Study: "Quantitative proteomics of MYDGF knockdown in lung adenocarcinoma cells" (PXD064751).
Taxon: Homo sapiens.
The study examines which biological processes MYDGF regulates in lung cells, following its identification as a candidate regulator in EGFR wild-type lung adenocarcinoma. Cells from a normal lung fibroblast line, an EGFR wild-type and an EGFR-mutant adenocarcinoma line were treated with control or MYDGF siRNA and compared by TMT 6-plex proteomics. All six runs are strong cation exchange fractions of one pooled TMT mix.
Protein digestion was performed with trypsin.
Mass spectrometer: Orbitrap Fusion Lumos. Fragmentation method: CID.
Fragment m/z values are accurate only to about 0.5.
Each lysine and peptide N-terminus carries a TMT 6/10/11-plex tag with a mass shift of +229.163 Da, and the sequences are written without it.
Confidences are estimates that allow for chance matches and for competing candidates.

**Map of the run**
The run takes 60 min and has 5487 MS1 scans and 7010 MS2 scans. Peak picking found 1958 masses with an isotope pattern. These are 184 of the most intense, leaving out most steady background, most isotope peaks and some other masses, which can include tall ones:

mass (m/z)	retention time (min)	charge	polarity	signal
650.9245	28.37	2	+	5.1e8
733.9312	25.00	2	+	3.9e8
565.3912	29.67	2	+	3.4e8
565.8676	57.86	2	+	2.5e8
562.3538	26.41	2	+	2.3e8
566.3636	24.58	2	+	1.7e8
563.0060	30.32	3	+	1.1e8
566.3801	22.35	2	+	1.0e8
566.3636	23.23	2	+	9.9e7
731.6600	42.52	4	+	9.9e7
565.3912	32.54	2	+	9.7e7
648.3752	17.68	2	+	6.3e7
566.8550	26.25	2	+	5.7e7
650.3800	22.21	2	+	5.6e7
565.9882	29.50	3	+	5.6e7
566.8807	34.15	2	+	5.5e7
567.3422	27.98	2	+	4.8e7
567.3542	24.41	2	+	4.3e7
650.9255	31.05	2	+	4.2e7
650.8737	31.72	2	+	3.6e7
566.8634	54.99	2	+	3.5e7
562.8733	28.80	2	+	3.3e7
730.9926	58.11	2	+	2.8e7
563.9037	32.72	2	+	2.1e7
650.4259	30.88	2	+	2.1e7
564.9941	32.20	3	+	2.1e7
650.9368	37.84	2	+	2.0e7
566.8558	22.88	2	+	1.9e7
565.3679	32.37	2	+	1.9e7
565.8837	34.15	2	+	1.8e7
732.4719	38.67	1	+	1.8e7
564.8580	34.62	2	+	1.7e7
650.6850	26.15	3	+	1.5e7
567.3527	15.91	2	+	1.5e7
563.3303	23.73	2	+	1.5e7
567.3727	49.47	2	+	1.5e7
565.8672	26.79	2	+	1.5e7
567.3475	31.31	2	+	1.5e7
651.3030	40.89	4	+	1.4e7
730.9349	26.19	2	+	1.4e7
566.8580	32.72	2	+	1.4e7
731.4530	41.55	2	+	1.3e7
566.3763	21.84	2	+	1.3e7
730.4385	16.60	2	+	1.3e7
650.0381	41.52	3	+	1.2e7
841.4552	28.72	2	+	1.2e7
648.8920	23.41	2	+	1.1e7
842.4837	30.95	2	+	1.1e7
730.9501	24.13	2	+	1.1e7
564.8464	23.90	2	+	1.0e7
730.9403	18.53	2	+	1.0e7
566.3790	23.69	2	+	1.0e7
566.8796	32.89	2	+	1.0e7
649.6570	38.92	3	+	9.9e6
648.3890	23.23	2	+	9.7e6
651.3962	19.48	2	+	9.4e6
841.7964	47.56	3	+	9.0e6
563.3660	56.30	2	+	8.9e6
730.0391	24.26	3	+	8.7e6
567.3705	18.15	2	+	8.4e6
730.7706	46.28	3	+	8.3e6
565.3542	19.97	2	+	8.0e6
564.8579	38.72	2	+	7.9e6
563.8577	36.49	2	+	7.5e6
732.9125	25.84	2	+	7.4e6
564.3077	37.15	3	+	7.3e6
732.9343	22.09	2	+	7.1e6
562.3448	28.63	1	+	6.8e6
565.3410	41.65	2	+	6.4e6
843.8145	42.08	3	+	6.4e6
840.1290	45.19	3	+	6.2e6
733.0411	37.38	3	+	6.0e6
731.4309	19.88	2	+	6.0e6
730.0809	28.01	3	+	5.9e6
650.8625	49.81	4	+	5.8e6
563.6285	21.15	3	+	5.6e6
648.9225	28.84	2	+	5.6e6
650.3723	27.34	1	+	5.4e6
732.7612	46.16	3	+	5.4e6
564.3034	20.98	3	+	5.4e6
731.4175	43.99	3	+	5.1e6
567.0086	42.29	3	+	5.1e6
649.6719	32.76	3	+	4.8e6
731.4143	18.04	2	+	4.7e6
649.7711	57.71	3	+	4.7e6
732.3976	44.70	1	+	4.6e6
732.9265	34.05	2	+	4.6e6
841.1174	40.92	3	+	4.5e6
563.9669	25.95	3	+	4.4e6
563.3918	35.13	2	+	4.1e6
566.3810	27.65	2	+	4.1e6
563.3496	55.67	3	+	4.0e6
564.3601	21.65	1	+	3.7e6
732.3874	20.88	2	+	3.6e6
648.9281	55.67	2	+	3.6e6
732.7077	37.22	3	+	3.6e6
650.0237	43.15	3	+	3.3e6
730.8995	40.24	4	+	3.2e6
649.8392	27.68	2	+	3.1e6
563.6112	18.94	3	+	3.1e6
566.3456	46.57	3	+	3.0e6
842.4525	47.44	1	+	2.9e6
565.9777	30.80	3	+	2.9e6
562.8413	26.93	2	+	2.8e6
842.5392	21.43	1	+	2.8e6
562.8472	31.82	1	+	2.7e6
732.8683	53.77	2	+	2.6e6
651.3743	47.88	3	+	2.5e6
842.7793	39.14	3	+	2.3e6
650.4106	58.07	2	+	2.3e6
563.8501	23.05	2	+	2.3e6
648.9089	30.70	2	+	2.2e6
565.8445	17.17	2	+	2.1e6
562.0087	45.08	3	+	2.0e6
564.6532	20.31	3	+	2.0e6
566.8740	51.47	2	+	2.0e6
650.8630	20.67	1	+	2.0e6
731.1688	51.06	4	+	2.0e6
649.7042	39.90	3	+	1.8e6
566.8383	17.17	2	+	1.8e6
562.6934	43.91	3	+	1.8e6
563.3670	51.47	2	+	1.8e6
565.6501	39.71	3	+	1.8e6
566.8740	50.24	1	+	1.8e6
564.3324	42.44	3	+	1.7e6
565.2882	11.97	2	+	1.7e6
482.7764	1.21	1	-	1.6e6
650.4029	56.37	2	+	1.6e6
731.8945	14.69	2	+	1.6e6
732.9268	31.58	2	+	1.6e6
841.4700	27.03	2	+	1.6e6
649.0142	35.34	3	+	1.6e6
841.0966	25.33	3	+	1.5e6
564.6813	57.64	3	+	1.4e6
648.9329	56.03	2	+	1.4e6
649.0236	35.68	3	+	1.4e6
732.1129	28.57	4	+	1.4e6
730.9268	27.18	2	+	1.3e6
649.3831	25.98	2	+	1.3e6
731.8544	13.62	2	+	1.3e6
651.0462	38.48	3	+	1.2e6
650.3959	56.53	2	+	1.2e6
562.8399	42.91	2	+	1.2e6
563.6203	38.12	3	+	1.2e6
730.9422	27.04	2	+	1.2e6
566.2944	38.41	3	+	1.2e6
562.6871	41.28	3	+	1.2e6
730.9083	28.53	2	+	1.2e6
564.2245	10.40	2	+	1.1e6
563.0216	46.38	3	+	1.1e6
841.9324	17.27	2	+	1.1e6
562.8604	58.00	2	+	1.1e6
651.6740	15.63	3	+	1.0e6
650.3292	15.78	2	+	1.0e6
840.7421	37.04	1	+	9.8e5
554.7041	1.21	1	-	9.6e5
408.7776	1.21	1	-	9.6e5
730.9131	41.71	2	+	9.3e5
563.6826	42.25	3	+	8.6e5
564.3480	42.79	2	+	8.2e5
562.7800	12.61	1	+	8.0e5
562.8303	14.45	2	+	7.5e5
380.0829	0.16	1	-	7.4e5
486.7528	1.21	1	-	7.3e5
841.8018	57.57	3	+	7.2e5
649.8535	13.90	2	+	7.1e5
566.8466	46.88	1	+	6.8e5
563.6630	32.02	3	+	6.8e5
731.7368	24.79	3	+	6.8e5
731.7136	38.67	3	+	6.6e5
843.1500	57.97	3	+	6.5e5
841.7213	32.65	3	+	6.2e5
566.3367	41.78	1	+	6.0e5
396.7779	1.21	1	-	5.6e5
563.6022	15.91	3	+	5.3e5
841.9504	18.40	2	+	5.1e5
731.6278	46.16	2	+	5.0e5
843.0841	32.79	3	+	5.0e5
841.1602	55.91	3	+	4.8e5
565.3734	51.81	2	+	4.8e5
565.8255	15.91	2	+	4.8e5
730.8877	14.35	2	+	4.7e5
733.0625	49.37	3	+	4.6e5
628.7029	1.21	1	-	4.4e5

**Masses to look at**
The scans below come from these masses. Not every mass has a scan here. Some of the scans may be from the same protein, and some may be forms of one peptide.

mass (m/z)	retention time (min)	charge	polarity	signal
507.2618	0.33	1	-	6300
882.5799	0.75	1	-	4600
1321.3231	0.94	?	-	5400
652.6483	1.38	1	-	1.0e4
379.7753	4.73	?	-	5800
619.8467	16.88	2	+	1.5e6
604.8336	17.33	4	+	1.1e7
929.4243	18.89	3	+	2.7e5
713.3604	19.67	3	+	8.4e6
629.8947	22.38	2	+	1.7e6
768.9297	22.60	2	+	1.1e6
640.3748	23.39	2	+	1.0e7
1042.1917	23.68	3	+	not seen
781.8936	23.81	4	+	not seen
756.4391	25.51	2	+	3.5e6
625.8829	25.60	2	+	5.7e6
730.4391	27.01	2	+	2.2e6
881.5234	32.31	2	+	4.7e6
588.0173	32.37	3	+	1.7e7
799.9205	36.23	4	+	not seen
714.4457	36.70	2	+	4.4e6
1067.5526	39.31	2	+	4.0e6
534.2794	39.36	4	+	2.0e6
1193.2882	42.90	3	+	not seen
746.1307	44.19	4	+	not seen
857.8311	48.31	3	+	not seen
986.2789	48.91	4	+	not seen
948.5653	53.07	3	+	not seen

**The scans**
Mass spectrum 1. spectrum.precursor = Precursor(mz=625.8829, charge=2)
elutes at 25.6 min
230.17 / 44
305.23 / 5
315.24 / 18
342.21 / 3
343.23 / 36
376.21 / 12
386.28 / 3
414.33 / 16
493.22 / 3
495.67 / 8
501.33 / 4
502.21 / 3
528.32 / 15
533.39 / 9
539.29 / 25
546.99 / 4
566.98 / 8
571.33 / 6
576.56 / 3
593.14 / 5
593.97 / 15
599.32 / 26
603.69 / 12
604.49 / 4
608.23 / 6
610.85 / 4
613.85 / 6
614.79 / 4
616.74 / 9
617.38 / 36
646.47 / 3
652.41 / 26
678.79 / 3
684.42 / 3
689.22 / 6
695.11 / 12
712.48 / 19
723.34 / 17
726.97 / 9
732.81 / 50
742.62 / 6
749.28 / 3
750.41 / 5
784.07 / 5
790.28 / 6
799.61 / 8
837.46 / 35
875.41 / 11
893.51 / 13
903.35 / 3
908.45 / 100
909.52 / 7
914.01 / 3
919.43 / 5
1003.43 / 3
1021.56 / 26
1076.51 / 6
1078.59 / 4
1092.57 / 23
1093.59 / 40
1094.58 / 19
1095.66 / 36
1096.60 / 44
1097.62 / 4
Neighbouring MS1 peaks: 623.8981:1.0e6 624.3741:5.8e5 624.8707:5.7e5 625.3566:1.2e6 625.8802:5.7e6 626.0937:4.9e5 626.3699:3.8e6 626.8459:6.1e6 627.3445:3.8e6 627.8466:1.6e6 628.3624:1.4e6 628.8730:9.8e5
Plausible peptides: {"IANAIM(+31.99)K": "90%"}
Annotation:
376.21: y1+ +K
539.29: y2+ +M(+31.99)
652.41: y3+ +I
723.34: y4+ +A
837.46: y5+ +N
908.45: y6+ +A
343.23: b1+ +I
414.33: b2+ +A
528.32: b3+ +N
599.32: b4+ +A
712.48: b5+ +I
875.41: b6+ +M(+31.99)
315.24: a1+
386.28: a2+
571.33: a4+
684.42: a5+
616.74: prec-H2O++
909.52: y6+ isotope

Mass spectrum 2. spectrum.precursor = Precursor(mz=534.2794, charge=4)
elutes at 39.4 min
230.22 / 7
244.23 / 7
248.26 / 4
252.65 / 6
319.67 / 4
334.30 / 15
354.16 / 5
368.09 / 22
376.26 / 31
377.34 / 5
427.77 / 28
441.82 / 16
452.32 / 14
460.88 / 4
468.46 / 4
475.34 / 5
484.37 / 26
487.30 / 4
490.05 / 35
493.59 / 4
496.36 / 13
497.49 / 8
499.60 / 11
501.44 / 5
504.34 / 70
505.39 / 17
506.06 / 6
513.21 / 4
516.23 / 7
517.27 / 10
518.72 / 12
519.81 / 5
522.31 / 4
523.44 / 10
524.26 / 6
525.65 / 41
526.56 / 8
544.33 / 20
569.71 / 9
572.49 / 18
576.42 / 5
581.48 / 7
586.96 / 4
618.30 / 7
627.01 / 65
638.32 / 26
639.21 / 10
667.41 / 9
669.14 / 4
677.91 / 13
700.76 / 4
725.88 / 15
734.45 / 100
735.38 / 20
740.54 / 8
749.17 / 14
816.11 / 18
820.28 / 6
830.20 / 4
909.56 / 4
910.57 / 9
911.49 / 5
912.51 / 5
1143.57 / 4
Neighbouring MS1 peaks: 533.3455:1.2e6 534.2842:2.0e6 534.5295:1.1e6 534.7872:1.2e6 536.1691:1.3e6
Plausible peptides: {"FM(+15.99)NPFNM(+15.99)PNLYQK": "99%"}
Annotation:
376.26: y1+ +K
504.34: y2+ +Q
252.65: y2++
667.41: y3+ +Y
334.30: y3++
569.71: y7++
627.01: y8++ +N
749.17: y10++ +PF
638.32: b3+ +FM(+15.99)N
441.82: b5++ +PF
1143.57: b7+ +NM(+15.99)
572.49: b7++
677.91: b9++ +PN
734.45: b10++ +L
816.11: b11++ +Y
490.05: b6-H2O++
496.36: y6++ or a2+
505.39: y2+ isotope
639.21: b3+ isotope

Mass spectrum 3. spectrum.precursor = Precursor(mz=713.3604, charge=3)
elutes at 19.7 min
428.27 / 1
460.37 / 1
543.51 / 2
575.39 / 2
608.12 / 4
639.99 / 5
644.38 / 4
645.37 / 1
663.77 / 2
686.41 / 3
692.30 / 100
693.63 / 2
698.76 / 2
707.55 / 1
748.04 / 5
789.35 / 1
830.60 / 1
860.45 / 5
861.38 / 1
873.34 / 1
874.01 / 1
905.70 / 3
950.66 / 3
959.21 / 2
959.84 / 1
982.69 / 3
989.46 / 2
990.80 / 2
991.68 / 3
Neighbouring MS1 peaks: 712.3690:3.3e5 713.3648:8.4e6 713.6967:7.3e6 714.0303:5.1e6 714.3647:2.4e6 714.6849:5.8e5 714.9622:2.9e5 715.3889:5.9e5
Plausible peptides: {"VVTDTDETELARQM(+15.99)ER": "90%"}
Annotation:
639.99: y10++
748.04: y12++ +TD
905.70: y15++ +VTD
644.38: b4+
860.45: b6+ +TD
982.69: b15++
645.37: b4+ isotope
861.38: b6+ isotope

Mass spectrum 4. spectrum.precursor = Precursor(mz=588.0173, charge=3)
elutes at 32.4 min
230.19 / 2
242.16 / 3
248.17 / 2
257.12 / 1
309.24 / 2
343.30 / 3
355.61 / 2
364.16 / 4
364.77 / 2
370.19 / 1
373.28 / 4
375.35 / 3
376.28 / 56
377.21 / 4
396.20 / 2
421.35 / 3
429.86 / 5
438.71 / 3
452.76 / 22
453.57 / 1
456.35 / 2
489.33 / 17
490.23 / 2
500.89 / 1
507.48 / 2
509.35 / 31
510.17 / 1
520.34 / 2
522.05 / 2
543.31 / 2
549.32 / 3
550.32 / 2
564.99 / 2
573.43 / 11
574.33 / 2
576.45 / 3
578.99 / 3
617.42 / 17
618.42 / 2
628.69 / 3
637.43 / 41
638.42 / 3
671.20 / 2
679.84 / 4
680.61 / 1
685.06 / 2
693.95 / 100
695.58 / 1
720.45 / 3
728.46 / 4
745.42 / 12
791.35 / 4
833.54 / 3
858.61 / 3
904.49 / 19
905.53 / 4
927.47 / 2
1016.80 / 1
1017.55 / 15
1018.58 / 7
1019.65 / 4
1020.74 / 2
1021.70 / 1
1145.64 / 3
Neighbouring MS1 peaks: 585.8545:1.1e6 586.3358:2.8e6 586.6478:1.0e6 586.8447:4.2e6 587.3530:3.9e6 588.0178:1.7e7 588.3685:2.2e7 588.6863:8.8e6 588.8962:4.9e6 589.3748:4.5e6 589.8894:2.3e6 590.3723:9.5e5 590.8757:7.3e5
Plausible peptides: {"AQM(+15.99)TNILQQIK": "99%"}
Annotation:
376.28: y1+ +K
489.33: y2+ +I
617.42: y3+ +Q
309.24: y3++
745.42: y4+ +Q
373.28: y4++
858.61: y5+ +L
429.86: y5++
543.31: y7++ +NI
791.35: b5+
904.49: b6+ +I
452.76: b6++
1017.55: b7+ +L
509.35: b7++
1145.64: b8+ +Q
573.43: b8++
637.43: b9++ +Q
693.95: b10++ +I
728.46: y4-NH3+
377.21: y1+ isotope
490.23: y2+ isotope
618.42: y3+ isotope
905.53: b6+ isotope
1018.58: b7+ isotope

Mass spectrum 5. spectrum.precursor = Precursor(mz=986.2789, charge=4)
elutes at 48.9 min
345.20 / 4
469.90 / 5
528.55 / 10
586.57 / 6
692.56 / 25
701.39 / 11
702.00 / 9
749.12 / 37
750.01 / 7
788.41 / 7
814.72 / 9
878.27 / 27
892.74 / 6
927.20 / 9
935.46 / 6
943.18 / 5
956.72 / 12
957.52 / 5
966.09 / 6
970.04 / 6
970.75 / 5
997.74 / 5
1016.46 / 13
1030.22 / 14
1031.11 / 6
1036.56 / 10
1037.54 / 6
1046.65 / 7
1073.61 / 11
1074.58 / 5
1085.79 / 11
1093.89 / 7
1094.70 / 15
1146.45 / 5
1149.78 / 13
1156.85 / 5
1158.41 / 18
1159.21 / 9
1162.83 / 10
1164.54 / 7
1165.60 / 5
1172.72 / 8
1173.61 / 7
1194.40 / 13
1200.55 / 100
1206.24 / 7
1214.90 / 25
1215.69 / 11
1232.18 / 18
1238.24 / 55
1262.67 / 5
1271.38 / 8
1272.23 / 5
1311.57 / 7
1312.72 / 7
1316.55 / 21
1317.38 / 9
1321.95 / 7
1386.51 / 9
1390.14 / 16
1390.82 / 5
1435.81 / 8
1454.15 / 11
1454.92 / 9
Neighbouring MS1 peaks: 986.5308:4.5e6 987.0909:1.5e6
Plausible peptides: {"TVQDLTSVVQTLLQQM(+15.99)QDKFQTM(+15.99)SDQIIGR": "99%"}
Annotation:
345.20: y3+ +IGR
586.57: y5+ +QI
701.39: y6+ +D
788.41: y7+ +S
935.46: y8+ +M(+15.99)
1036.56: y9+ +T
1164.54: y10+ +Q
1311.57: y11+ +F
892.74: y13++ +DK
1030.22: y15++ +M(+15.99)Q
1158.41: y17++ +QQ
1214.90: y18++ +L
1271.38: y19++ +L
1321.95: y20++ +T
1073.61: b8+
1172.72: b9+ +V
814.72: b13++
1016.46: b16++ +QQM(+15.99)
1316.55: b19++ +QDK
1390.14: b20++ +F
1454.15: b21++ +Q
749.12: b12-H2O++
956.72: y14++ or b7-H2O+
1037.54: y9+ isotope
1074.58: b8+ isotope
1165.60: y10+ isotope
1312.72: y11+ isotope

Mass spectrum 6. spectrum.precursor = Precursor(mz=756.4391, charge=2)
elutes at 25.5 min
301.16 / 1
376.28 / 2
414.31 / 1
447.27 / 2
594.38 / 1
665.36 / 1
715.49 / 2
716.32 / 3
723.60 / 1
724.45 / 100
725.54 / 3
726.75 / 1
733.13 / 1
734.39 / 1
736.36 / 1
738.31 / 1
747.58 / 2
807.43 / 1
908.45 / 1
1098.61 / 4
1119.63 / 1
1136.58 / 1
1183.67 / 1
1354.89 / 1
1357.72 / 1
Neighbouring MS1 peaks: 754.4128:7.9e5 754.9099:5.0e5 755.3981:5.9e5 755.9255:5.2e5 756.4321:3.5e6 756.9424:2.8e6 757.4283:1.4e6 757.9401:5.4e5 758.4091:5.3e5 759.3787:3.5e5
Plausible peptides: {"VQM(+15.99)TAAAFAK": "90%"}
Annotation:
376.28: y1+ +K
447.27: y2+ +A
594.38: y3+ +F
665.36: y4+ +A
1136.58: b9+
301.16: a1+

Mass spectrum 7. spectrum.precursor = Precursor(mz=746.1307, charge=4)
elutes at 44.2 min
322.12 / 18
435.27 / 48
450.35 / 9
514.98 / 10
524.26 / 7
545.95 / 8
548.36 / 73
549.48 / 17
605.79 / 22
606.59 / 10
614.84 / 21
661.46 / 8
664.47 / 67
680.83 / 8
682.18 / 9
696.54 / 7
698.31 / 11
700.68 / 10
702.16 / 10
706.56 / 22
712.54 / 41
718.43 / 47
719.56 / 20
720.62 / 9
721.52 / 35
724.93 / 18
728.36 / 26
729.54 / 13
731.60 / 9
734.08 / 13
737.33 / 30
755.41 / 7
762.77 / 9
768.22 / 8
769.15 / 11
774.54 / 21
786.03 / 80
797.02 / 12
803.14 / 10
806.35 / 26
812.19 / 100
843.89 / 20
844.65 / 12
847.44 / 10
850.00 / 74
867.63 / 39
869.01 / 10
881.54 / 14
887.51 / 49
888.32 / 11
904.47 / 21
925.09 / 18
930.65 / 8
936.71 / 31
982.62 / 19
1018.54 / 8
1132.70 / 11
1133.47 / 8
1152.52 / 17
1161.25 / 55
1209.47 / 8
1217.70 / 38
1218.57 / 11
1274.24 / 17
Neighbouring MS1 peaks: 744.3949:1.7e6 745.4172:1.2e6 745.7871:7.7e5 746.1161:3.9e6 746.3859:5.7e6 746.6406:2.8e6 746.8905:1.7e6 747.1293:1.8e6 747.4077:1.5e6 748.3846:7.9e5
Plausible peptides: {"FAHTNVESLVNEYDDNGEGIILFR": "99%"}
Annotation:
322.12: y2+ +FR
435.27: y3+ +L
548.36: y4+ +I
661.46: y5+ +I
718.43: y6+ +G
847.44: y7+ +E
904.47: y8+ +G
1018.54: y9+ +N
706.56: y12++ +YDD
450.35: b6++
514.98: b7++ +E
614.84: b9++ +SL
664.47: b10++ +V
721.52: b11++ +N
786.03: b12++ +E
867.63: b13++ +Y
982.62: b15++ +DD
1132.70: b18++ +NGE
1161.25: b19++ +G
1217.70: b20++ +I
1274.24: b21++ +I
881.54: b6-H2O+
925.09: b14++ or y16-H2O++
549.48: y4+ isotope
719.56: y6+ isotope

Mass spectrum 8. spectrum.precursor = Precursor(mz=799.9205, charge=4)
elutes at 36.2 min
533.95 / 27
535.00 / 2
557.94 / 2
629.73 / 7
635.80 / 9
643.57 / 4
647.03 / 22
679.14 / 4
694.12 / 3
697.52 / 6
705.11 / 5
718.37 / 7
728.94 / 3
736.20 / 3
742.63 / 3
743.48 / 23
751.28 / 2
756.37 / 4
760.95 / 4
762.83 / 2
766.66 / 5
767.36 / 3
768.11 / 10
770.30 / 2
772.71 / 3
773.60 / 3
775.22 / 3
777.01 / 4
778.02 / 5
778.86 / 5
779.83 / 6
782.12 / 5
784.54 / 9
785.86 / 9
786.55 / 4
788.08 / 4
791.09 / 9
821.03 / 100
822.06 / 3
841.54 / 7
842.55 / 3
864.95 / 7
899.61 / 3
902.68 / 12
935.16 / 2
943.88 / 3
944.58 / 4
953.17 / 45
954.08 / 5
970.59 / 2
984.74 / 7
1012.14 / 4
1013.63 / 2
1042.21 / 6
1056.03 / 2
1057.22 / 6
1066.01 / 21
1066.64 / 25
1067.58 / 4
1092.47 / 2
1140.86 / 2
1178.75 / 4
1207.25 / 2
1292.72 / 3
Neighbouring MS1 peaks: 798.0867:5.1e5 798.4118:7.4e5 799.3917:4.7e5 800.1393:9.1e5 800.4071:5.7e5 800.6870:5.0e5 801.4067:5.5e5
Plausible peptides: {"GLLASDLNTDGDM(+15.99)RVTPEPGAGPTQGLLR": "90%"}
Annotation:
784.54: y7+
841.54: y8+ +G
1066.64: y11+ +PGA
533.95: y11++
1292.72: y13+ +PE
647.03: y13++
697.52: y14++ +T
1042.21: y20++
786.55: b6+
899.61: b7+ +L
1013.63: b8+ +N
902.68: b15++
953.17: b16++ +T
1066.01: b18++ +PE
842.55: y8+ isotope
1067.58: y11+ isotope

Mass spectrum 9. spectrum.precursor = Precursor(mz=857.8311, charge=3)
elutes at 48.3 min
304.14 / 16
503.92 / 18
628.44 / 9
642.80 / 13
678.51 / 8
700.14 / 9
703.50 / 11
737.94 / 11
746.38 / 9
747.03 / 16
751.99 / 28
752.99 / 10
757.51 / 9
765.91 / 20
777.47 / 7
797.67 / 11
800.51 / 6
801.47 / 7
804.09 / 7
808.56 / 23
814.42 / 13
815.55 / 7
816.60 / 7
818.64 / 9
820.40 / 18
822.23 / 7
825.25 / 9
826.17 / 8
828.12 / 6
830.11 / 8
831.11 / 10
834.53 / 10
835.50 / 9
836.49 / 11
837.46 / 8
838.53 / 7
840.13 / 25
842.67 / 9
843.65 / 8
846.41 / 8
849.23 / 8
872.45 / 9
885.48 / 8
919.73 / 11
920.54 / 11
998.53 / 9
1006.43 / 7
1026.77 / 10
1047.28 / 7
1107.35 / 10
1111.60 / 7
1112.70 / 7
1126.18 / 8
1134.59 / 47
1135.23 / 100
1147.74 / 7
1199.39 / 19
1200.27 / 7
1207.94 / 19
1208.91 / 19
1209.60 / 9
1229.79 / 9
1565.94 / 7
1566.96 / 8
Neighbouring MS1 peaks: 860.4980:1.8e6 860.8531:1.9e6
Plausible peptides: {"EVGLEGALLILLDKETDER": "99%"}
Annotation:
304.14: y2+ +ER
1006.43: y6+
503.92: y6++
1107.35: y18++
628.44: b4+
757.51: b5+ +E
814.42: b6+ +G
885.48: b7+ +A
998.53: b8+ +L
1111.60: b9+ +L
1565.94: b13+
1026.77: b15++ +KE
1134.59: b17++ +TD
1199.39: b18++ +E
815.55: b6+ isotope
1566.96: b13+ isotope

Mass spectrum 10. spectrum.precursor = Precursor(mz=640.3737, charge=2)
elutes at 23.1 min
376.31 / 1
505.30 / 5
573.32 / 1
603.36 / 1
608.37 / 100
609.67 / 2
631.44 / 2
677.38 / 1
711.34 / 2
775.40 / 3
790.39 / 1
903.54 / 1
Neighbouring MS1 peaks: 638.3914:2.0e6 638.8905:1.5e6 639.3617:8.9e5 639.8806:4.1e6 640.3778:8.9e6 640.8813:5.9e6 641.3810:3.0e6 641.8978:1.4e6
Plausible peptides: {"M(+15.99)LLGDEK": "90%"}
Annotation:
376.31: y1+ +K
505.30: y2+ +E
775.40: b5+

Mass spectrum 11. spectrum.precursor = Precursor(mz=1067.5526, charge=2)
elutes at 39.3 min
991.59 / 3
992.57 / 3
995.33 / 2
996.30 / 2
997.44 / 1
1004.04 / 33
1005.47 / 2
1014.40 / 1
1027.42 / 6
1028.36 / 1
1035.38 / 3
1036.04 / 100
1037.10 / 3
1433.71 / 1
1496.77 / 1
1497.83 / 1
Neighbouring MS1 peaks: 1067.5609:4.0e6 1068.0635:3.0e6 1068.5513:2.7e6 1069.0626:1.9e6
Plausible peptides: {"FM(+15.99)NPFNM(+15.99)PNLYQK": "90%"}
Annotation:
991.59: y6+

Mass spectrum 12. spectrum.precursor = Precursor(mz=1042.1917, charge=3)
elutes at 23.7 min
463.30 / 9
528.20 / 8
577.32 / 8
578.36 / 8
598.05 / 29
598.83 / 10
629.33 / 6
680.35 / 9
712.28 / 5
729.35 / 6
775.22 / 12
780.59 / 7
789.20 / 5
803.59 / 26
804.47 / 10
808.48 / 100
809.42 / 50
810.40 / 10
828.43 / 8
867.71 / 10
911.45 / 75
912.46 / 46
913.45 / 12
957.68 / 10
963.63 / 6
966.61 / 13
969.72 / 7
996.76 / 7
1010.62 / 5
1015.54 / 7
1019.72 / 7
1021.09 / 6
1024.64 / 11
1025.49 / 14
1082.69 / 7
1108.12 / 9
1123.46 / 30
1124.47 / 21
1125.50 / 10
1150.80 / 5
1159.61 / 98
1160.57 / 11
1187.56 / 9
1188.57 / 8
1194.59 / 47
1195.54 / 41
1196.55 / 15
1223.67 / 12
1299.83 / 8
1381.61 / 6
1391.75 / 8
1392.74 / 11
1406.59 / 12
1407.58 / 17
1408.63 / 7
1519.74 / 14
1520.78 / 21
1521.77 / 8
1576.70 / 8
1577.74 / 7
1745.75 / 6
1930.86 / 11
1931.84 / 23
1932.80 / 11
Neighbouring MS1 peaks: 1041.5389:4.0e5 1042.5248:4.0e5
Plausible peptides: {"GPPGAAGAPGPQGFQGPAGEPGEPGQTGPAGAR": "90%"}
Annotation:
528.20: y6+
629.33: y7+ +T
911.45: y10+ +PGQ
1194.59: y13+ +PGE
598.05: y13++
775.22: y17++
803.59: y18++ +G
867.71: y19++ +Q
969.72: y21++ +GF
680.35: b6+
808.48: b8+ +GA
1187.56: b12+
1391.75: b14+ +GF
1519.74: b15+ +Q
1576.70: b16+ +G
1930.86: b20+
1024.64: y22-H2O++
463.30: b3-H2O+
828.43: b17-H2O++
809.42: b8+ isotope
912.46: y10+ isotope
1188.57: b12+ isotope
1195.54: y13+ isotope
1577.74: b16+ isotope

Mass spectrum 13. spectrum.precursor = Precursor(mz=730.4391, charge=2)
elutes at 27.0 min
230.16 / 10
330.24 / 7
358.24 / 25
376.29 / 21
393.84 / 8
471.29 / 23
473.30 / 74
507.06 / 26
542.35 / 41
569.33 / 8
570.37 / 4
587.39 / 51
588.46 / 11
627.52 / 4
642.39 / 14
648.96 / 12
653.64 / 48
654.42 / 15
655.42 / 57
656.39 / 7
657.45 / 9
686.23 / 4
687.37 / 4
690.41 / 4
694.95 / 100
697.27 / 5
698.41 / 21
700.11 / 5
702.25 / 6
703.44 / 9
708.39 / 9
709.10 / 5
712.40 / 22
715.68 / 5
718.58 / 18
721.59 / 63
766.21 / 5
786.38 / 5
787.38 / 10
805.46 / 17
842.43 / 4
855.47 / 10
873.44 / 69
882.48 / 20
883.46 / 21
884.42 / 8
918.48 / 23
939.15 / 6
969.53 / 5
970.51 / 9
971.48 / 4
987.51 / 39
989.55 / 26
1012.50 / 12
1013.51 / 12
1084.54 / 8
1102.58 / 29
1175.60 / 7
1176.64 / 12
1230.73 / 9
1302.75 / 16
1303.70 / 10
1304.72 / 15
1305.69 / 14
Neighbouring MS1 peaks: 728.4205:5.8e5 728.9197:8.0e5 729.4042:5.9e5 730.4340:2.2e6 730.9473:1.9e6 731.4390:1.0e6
Plausible peptides: {"QLALW(+31.99)NPK": "90%"}
Annotation:
376.29: y1+ +K
473.30: y2+ +P
587.39: y3+ +N
805.46: y4+ +W(+31.99)
918.48: y5+ +L
989.55: y6+ +A
1102.58: y7+ +L
358.24: b1+ +Q
471.29: b2+ +L
542.35: b3+ +A
655.42: b4+ +L
873.44: b5+ +W(+31.99)
987.51: b6+ +N
1084.54: b7+ +P
569.33: y3-H2O+
787.38: y4-H2O+
855.47: b5-H2O+
969.53: b6-H2O+
970.51: b6-NH3+
330.24: a1+
627.52: a4+
721.59: prec-H2O++
588.46: y3+ isotope
656.39: b4+ isotope
971.48: b6-NH3+ isotope

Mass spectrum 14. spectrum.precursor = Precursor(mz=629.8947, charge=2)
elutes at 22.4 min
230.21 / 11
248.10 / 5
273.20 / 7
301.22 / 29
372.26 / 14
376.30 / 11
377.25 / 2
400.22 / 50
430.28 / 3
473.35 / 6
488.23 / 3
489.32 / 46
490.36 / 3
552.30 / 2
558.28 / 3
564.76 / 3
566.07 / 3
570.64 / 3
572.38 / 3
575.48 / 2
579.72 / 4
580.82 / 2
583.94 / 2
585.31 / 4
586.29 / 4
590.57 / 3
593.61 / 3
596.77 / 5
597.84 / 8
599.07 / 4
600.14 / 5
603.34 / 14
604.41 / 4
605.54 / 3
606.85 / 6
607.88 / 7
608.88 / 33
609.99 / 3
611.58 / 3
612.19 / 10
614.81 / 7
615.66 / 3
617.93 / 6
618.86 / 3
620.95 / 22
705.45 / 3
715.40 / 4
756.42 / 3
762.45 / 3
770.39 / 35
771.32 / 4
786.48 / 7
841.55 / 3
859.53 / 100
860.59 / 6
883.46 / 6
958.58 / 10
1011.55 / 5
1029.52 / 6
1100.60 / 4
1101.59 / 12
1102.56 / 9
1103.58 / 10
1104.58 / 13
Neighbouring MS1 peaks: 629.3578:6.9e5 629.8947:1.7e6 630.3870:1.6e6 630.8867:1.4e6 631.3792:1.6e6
Plausible peptides: {"AVPGTDLK": "95%"}
Annotation:
376.30: y1+ +K
489.32: y2+ +L
604.41: y3+ +D
705.45: y4+ +T
762.45: y5+ +G
859.53: y6+ +P
430.28: y6++
958.58: y7+ +V
301.22: b1+ +A
400.22: b2+ +V
770.39: b6+
883.46: b7+ +L
841.55: y6-H2O+
273.20: a1+
372.26: a2+
620.95: prec-H2O++
377.25: y1+ isotope
490.36: y2+ isotope
771.32: b6+ isotope
860.59: y6+ isotope

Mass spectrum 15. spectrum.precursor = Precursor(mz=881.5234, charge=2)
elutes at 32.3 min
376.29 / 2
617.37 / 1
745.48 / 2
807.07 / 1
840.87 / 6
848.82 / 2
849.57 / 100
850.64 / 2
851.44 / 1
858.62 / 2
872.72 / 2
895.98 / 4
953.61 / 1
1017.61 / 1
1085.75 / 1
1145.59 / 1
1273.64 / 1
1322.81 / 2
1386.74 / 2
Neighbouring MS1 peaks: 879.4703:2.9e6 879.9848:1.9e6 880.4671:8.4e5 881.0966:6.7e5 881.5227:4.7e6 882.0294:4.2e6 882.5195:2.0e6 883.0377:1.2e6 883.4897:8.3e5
Same neutral mass as scan 4, in a different charge state and at about the same time. Recurring here: that scan's b7+, b8+, y1+, y3+, y4+ and y5+.
Plausible peptides: {"AQM(+15.99)TNILQQIK": "90%"}
Annotation:
376.29: y1+ +K
617.37: y3+ +QI
745.48: y4+ +Q
858.62: y5+ +L
1017.61: b7+
1145.59: b8+ +Q
1273.64: b9+ +Q
1386.74: b10+ +I

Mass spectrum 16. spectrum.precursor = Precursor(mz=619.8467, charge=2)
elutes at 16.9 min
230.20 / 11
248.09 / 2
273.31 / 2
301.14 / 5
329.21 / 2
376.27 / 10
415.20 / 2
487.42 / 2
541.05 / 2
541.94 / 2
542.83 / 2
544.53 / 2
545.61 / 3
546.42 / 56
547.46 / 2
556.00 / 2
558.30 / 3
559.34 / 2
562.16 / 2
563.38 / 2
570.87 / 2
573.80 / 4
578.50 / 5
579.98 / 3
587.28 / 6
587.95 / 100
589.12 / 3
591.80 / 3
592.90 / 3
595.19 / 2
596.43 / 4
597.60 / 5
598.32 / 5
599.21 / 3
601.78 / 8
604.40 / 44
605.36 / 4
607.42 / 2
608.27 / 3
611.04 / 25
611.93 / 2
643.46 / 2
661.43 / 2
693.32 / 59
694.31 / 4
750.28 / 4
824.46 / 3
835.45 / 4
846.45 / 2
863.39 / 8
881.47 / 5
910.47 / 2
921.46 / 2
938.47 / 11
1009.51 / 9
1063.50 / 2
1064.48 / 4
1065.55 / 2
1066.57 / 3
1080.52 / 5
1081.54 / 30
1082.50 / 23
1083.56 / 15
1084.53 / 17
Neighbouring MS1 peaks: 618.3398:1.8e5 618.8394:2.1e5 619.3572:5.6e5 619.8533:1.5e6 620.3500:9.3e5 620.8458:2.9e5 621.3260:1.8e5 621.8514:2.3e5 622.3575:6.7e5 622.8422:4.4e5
Plausible peptides: {"ANM(+31.99)DGLK": "90%"}
Annotation:
376.27: y1+ +K
546.42: y3+ +GL
661.43: y4+ +D
824.46: y5+ +M(+31.99)
938.47: y6+ +N
301.14: b1+ +A
415.20: b2+ +N
693.32: b4+ +M(+31.99)D
750.28: b5+ +G
863.39: b6+ +L
643.46: y4-H2O+
921.46: y6-NH3+
273.31: a1+
835.45: a6+
611.04: prec-H2O++
547.46: y3+ isotope
694.31: b4+ isotope

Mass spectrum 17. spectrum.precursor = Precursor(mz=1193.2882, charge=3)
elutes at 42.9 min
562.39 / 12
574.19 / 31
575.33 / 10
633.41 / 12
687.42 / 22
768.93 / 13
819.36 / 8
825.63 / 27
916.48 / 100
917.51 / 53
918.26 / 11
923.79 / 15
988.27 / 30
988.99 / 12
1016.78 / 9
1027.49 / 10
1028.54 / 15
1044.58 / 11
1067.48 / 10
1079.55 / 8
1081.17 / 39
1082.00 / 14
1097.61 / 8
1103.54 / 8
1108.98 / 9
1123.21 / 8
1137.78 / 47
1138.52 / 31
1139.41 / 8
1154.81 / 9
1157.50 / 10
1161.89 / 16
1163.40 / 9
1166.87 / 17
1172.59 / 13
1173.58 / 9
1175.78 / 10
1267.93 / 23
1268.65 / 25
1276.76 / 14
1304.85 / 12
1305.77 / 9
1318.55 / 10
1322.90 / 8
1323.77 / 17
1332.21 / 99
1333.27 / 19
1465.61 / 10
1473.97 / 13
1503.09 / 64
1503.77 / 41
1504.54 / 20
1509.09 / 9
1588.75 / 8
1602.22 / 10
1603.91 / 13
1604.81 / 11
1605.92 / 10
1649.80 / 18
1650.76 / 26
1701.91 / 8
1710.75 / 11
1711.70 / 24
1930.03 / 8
Plausible peptides: {"TQDGTAQGNRDYIPVEGELLFQPGEAWK": "99%"}
Annotation:
562.39: y2+ +WK
633.41: y3+ +A
819.36: y5+ +GE
916.48: y6+ +P
1044.58: y7+ +Q
1304.85: y9+ +LF
1603.91: y12+ +GEL
1103.54: y17++
1503.09: y25++
574.19: b3+ +TQD
687.42: b11++
768.93: b12++ +Y
1649.80: b13+ +I
825.63: b13++
923.79: b15++ +PV
1016.78: b17++ +EG
1081.17: b18++ +E
1137.78: b19++ +L
1267.93: b21++ +LF
1509.09: b26++
1602.22: b27++ +W
1027.49: y7-NH3+
1322.90: b22-H2O++
988.27: b16++ or b8+
575.33: b3+ isotope
917.51: y6+ isotope
1305.77: y9+ isotope
1604.81: y12+ isotope

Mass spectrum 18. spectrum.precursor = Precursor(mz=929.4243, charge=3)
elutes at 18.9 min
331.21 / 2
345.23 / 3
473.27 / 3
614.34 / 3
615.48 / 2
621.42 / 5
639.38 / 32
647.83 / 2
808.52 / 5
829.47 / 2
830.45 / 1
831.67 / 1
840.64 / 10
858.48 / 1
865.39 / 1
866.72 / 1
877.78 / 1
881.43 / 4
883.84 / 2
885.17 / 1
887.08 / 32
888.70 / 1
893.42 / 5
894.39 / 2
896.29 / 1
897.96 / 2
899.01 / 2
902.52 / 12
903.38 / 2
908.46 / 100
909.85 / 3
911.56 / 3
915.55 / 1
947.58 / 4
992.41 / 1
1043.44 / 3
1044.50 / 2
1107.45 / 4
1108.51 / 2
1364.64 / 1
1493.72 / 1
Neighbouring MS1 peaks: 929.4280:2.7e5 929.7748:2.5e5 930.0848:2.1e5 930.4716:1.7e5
Plausible peptides: {"SM(+15.99)SQVDVDSGIENM(+15.99)EVDENDRR": "90%"}
Annotation:
331.21: y2+ +RR
345.23: y5++ +END
840.64: y14++
947.58: y16++ +VD
893.42: b6+
1107.45: b8+ +VD
1364.64: b11+ +SGI
1493.72: b12+ +E
894.39: b6+ isotope
1108.51: b8+ isotope

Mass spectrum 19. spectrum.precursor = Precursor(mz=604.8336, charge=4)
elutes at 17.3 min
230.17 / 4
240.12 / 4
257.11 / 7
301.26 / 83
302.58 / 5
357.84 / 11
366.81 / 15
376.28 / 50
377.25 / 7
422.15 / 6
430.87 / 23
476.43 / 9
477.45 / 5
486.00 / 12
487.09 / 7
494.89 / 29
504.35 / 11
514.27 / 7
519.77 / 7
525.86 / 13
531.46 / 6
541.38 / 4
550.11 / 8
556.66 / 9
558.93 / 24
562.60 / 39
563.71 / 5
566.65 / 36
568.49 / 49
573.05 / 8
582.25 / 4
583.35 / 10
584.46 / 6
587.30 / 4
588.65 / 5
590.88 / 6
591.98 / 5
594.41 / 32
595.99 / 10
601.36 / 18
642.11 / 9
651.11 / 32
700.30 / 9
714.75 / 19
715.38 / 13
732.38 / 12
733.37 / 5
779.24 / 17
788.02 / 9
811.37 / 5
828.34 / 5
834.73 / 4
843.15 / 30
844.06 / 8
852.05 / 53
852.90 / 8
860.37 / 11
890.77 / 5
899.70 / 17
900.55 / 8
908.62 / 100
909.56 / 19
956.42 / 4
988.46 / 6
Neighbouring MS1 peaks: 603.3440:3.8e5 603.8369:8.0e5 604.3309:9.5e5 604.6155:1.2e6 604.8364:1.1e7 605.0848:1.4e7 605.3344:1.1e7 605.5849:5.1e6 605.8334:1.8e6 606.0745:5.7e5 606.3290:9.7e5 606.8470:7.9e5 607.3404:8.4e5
Plausible peptides: {"VM(+15.99)QQQQQTTQQQLPQK": "99%"}
Annotation:
376.28: y1+ +K
504.35: y2+ +Q
601.36: y3+ +P
486.00: y6++ +QQL
651.11: y9++ +TTQ
843.15: y12++ +QQQ
476.43: b2+ +VM(+15.99)
732.38: b4+ +QQ
366.81: b4++
860.37: b5+ +Q
430.87: b5++
988.46: b6+ +Q
494.89: b6++
558.93: b7++ +Q
788.02: b11++
852.05: b12++ +Q
908.62: b13++ +L
583.35: y3-H2O+
587.30: b3-NH3+
899.70: b13-H2O++
301.26: a1+
779.24: y11++ or b11-H2O++
377.25: y1+ isotope
733.37: b4+ isotope

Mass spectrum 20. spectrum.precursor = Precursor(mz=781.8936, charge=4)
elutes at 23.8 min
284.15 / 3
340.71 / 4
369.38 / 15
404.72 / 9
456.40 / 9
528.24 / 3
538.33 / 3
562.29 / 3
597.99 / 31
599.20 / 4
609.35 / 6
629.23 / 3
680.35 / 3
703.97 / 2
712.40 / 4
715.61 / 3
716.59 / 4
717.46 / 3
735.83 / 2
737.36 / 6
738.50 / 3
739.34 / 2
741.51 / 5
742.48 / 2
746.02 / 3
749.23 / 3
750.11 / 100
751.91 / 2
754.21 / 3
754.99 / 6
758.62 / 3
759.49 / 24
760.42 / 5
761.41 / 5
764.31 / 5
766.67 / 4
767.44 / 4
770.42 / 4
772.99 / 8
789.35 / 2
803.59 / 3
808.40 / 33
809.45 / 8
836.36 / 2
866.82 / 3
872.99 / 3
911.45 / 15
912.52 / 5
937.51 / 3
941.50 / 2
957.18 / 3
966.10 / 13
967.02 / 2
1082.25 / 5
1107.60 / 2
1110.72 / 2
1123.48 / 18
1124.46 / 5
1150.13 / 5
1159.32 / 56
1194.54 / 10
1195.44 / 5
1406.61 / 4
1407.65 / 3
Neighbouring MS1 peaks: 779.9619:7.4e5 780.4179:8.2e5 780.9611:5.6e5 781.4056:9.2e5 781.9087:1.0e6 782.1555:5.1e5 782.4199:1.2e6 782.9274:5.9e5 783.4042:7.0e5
Same neutral mass as scan 12, in a different charge state and at about the same time. Recurring here: scan 12's b6+, b8+, y6+, y7+, y10+, y13+, y13++ and y18++.
Plausible peptides: {"GPPGAAGAPGPQGFQGPAGEPGEPGQTGPAGAR": "90%"}
Annotation:
528.24: y6+
629.23: y7+ +T
911.45: y10+ +PGQ
456.40: y10++
1194.54: y13+ +PGE
597.99: y13++
803.59: y18++
1110.72: y24++
1159.32: y25++ +P
538.33: b4+
609.35: b5+ +A
680.35: b6+ +A
737.36: b7+ +G
369.38: b7++
808.40: b8+ +A
404.72: b8++
872.99: b18++
966.10: b20++ +GE
1107.60: b23++ +PGE
738.50: b7+ isotope
809.45: b8+ isotope
912.52: y10+ isotope
1195.44: y13+ isotope

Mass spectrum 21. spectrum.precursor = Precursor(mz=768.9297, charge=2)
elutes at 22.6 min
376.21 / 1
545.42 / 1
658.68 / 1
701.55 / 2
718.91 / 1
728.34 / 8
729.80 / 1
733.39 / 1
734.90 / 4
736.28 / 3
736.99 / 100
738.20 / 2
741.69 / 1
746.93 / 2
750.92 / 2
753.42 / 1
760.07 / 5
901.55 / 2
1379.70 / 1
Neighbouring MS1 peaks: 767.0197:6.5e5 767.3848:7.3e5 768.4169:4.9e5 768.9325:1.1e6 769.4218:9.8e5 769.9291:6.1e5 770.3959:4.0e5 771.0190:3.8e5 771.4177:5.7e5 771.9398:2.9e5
Plausible peptides: {"NNSLNELM(+15.99)K": "90%"}
Annotation:
545.42: b3+ +NNS
901.55: b6+ +LNE
760.07: prec-H2O++

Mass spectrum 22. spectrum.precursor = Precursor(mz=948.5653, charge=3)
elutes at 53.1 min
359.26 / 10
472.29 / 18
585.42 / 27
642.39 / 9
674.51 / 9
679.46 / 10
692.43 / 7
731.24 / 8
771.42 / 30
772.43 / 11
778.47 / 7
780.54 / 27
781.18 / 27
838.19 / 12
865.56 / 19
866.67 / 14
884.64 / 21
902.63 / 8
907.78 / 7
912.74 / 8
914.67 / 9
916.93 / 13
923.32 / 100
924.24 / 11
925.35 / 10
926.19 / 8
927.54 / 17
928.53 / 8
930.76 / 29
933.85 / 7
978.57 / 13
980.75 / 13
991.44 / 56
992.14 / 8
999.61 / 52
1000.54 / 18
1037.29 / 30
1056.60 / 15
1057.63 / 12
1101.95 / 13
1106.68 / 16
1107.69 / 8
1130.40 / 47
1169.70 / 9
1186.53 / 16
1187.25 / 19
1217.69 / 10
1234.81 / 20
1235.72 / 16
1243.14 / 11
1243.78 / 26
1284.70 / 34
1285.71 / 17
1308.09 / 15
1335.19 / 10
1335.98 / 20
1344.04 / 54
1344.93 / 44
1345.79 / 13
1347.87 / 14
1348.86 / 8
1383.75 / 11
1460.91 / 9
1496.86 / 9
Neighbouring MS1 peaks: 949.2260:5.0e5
Plausible peptides: {"ELLGELDGIDVLLQQLSVFKR": "99%"}
Annotation:
679.46: y3+ +FKR
778.47: y4+ +V
865.56: y5+ +S
978.57: y6+ +L
1106.68: y7+ +Q
1234.81: y8+ +Q
1347.87: y9+ +L
674.51: y9++
1460.91: y10+ +L
731.24: y10++
780.54: y11++ +V
838.19: y12++ +D
923.32: y14++ +GI
980.75: y15++ +D
1037.29: y16++ +L
1101.95: y17++ +E
1130.40: y18++ +G
1243.14: y20++ +LL
359.26: b1+ +E
472.29: b2+ +L
585.42: b3+ +L
642.39: b4+ +G
771.42: b5+ +E
884.64: b6+ +L
999.61: b7+ +D
1056.60: b8+ +G
1169.70: b9+ +I
1284.70: b10+ +D
1383.75: b11+ +V
692.43: b11++
1496.86: b12+ +L
933.85: b15++ +LQQ
1335.19: b20++
1217.69: y8-NH3+
772.43: b5+ isotope
866.67: y5+ isotope
1000.54: b7+ isotope
1057.63: b8+ isotope
1107.69: y7+ isotope
1235.72: y8+ isotope
1285.71: b10+ isotope
1348.86: y9+ isotope

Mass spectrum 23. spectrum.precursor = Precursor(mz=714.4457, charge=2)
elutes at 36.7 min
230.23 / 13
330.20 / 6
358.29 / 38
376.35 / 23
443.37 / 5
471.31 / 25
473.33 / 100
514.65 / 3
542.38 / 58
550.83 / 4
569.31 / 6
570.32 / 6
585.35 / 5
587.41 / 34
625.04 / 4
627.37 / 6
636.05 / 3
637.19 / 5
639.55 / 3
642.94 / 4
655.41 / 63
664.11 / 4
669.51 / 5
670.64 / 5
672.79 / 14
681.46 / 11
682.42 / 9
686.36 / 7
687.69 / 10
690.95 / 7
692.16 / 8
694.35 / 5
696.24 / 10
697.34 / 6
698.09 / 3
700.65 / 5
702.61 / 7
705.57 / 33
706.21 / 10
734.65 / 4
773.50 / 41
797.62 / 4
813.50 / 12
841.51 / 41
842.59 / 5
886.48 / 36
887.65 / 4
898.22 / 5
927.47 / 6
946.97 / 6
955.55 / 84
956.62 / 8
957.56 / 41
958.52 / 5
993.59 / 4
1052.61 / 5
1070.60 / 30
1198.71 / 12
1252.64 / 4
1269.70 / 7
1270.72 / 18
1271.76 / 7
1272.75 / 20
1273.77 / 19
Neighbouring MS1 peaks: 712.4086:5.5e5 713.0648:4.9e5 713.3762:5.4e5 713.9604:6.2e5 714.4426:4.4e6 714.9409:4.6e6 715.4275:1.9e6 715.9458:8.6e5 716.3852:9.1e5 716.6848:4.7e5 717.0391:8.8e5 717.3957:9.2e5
Against scan 13, the neutral mass is about 31.99 Da lighter. The peaks in common include that scan's b2+, b3+, b4+, y1+, y2+ and y3+. Moved by the same mass: that scan's b5+ to 841.51, b6+ to 955.55, b7+ to 1052.61, y4+ to 773.50, y5+ to 886.48.
Plausible peptides: {"QLALWNPK": "99%"}
Annotation:
376.35: y1+ +K
473.33: y2+ +P
587.41: y3+ +N
773.50: y4+ +W
886.48: y5+ +L
957.56: y6+ +A
1070.60: y7+ +L
471.31: b2+ +QL
542.38: b3+ +A
655.41: b4+ +L
841.51: b5+ +W
955.55: b6+ +N
1052.61: b7+ +P
569.31: y3-H2O+
570.32: y3-NH3+
330.20: a1+
443.37: a2+
813.50: a5+
358.29: b1+ or y1-H2O+
705.57: prec-H2O++
706.21: prec-NH3++
842.59: b5+ isotope
887.65: y5+ isotope
956.62: b6+ isotope
958.52: y6+ isotope

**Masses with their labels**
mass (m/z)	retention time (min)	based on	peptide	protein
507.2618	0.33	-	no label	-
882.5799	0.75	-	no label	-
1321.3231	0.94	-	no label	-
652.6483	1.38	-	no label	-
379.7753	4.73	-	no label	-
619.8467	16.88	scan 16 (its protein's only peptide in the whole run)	ANM(+31.99)DGLK	SRP14 (rests on one peptide)
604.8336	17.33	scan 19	VM(+15.99)QQQQQTTQQQLPQK	SF3A1
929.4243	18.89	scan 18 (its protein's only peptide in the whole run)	SM(+15.99)SQVDVDSGIENM(+15.99)EVDENDRR	UBE4B (rests on one peptide)
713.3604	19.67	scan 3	VVTDTDETELARQM(+15.99)ER	EIF2S1
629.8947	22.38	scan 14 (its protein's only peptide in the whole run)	AVPGTDLK	DMAP1 (rests on one peptide)
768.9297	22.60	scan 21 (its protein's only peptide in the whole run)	NNSLNELM(+15.99)K	SBNO1 (rests on one peptide)
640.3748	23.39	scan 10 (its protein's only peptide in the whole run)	M(+15.99)LLGDEK	LTN1 (rests on one peptide)
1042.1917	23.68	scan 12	GPPGAAGAPGPQGFQGPAGEPGEPGQTGPAGAR	COL1A2
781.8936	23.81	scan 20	GPPGAAGAPGPQGFQGPAGEPGEPGQTGPAGAR	COL1A2
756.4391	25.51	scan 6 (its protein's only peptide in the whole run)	VQM(+15.99)TAAAFAK	PPIP5K2 (or a close relative) (rests on one peptide)
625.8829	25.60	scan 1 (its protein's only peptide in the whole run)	IANAIM(+31.99)K	FH (rests on one peptide)
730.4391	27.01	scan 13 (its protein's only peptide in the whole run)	QLALW(+31.99)NPK	CORO1C (rests on one peptide)
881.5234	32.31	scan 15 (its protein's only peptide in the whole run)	AQM(+15.99)TNILQQIK	RNF214 (rests on one peptide)
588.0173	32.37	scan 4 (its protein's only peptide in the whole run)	AQM(+15.99)TNILQQIK	RNF214 (rests on one peptide)
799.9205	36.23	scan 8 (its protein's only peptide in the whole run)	GLLASDLNTDGDM(+15.99)RVTPEPGAGPTQGLLR	GATAD2A (rests on one peptide)
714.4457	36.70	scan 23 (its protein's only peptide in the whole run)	QLALWNPK	CORO1C (rests on one peptide)
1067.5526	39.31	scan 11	FM(+15.99)NPFNM(+15.99)PNLYQK	STIP1
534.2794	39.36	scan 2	FM(+15.99)NPFNM(+15.99)PNLYQK	STIP1
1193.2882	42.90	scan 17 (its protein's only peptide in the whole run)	TQDGTAQGNRDYIPVEGELLFQPGEAWK	ITGB4 (rests on one peptide)
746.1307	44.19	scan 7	FAHTNVESLVNEYDDNGEGIILFR	PDIA3
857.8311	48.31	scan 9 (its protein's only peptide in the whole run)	EVGLEGALLILLDKETDER	HEATR5A (rests on one peptide)
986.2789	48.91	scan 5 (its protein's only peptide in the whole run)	TVQDLTSVVQTLLQQM(+15.99)QDKFQTM(+15.99)SDQIIGR	HSBP1 (rests on one peptide)
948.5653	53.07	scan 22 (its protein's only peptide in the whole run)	ELLGELDGIDVLLQQLSVFKR	CTNNBL1 (rests on one peptide)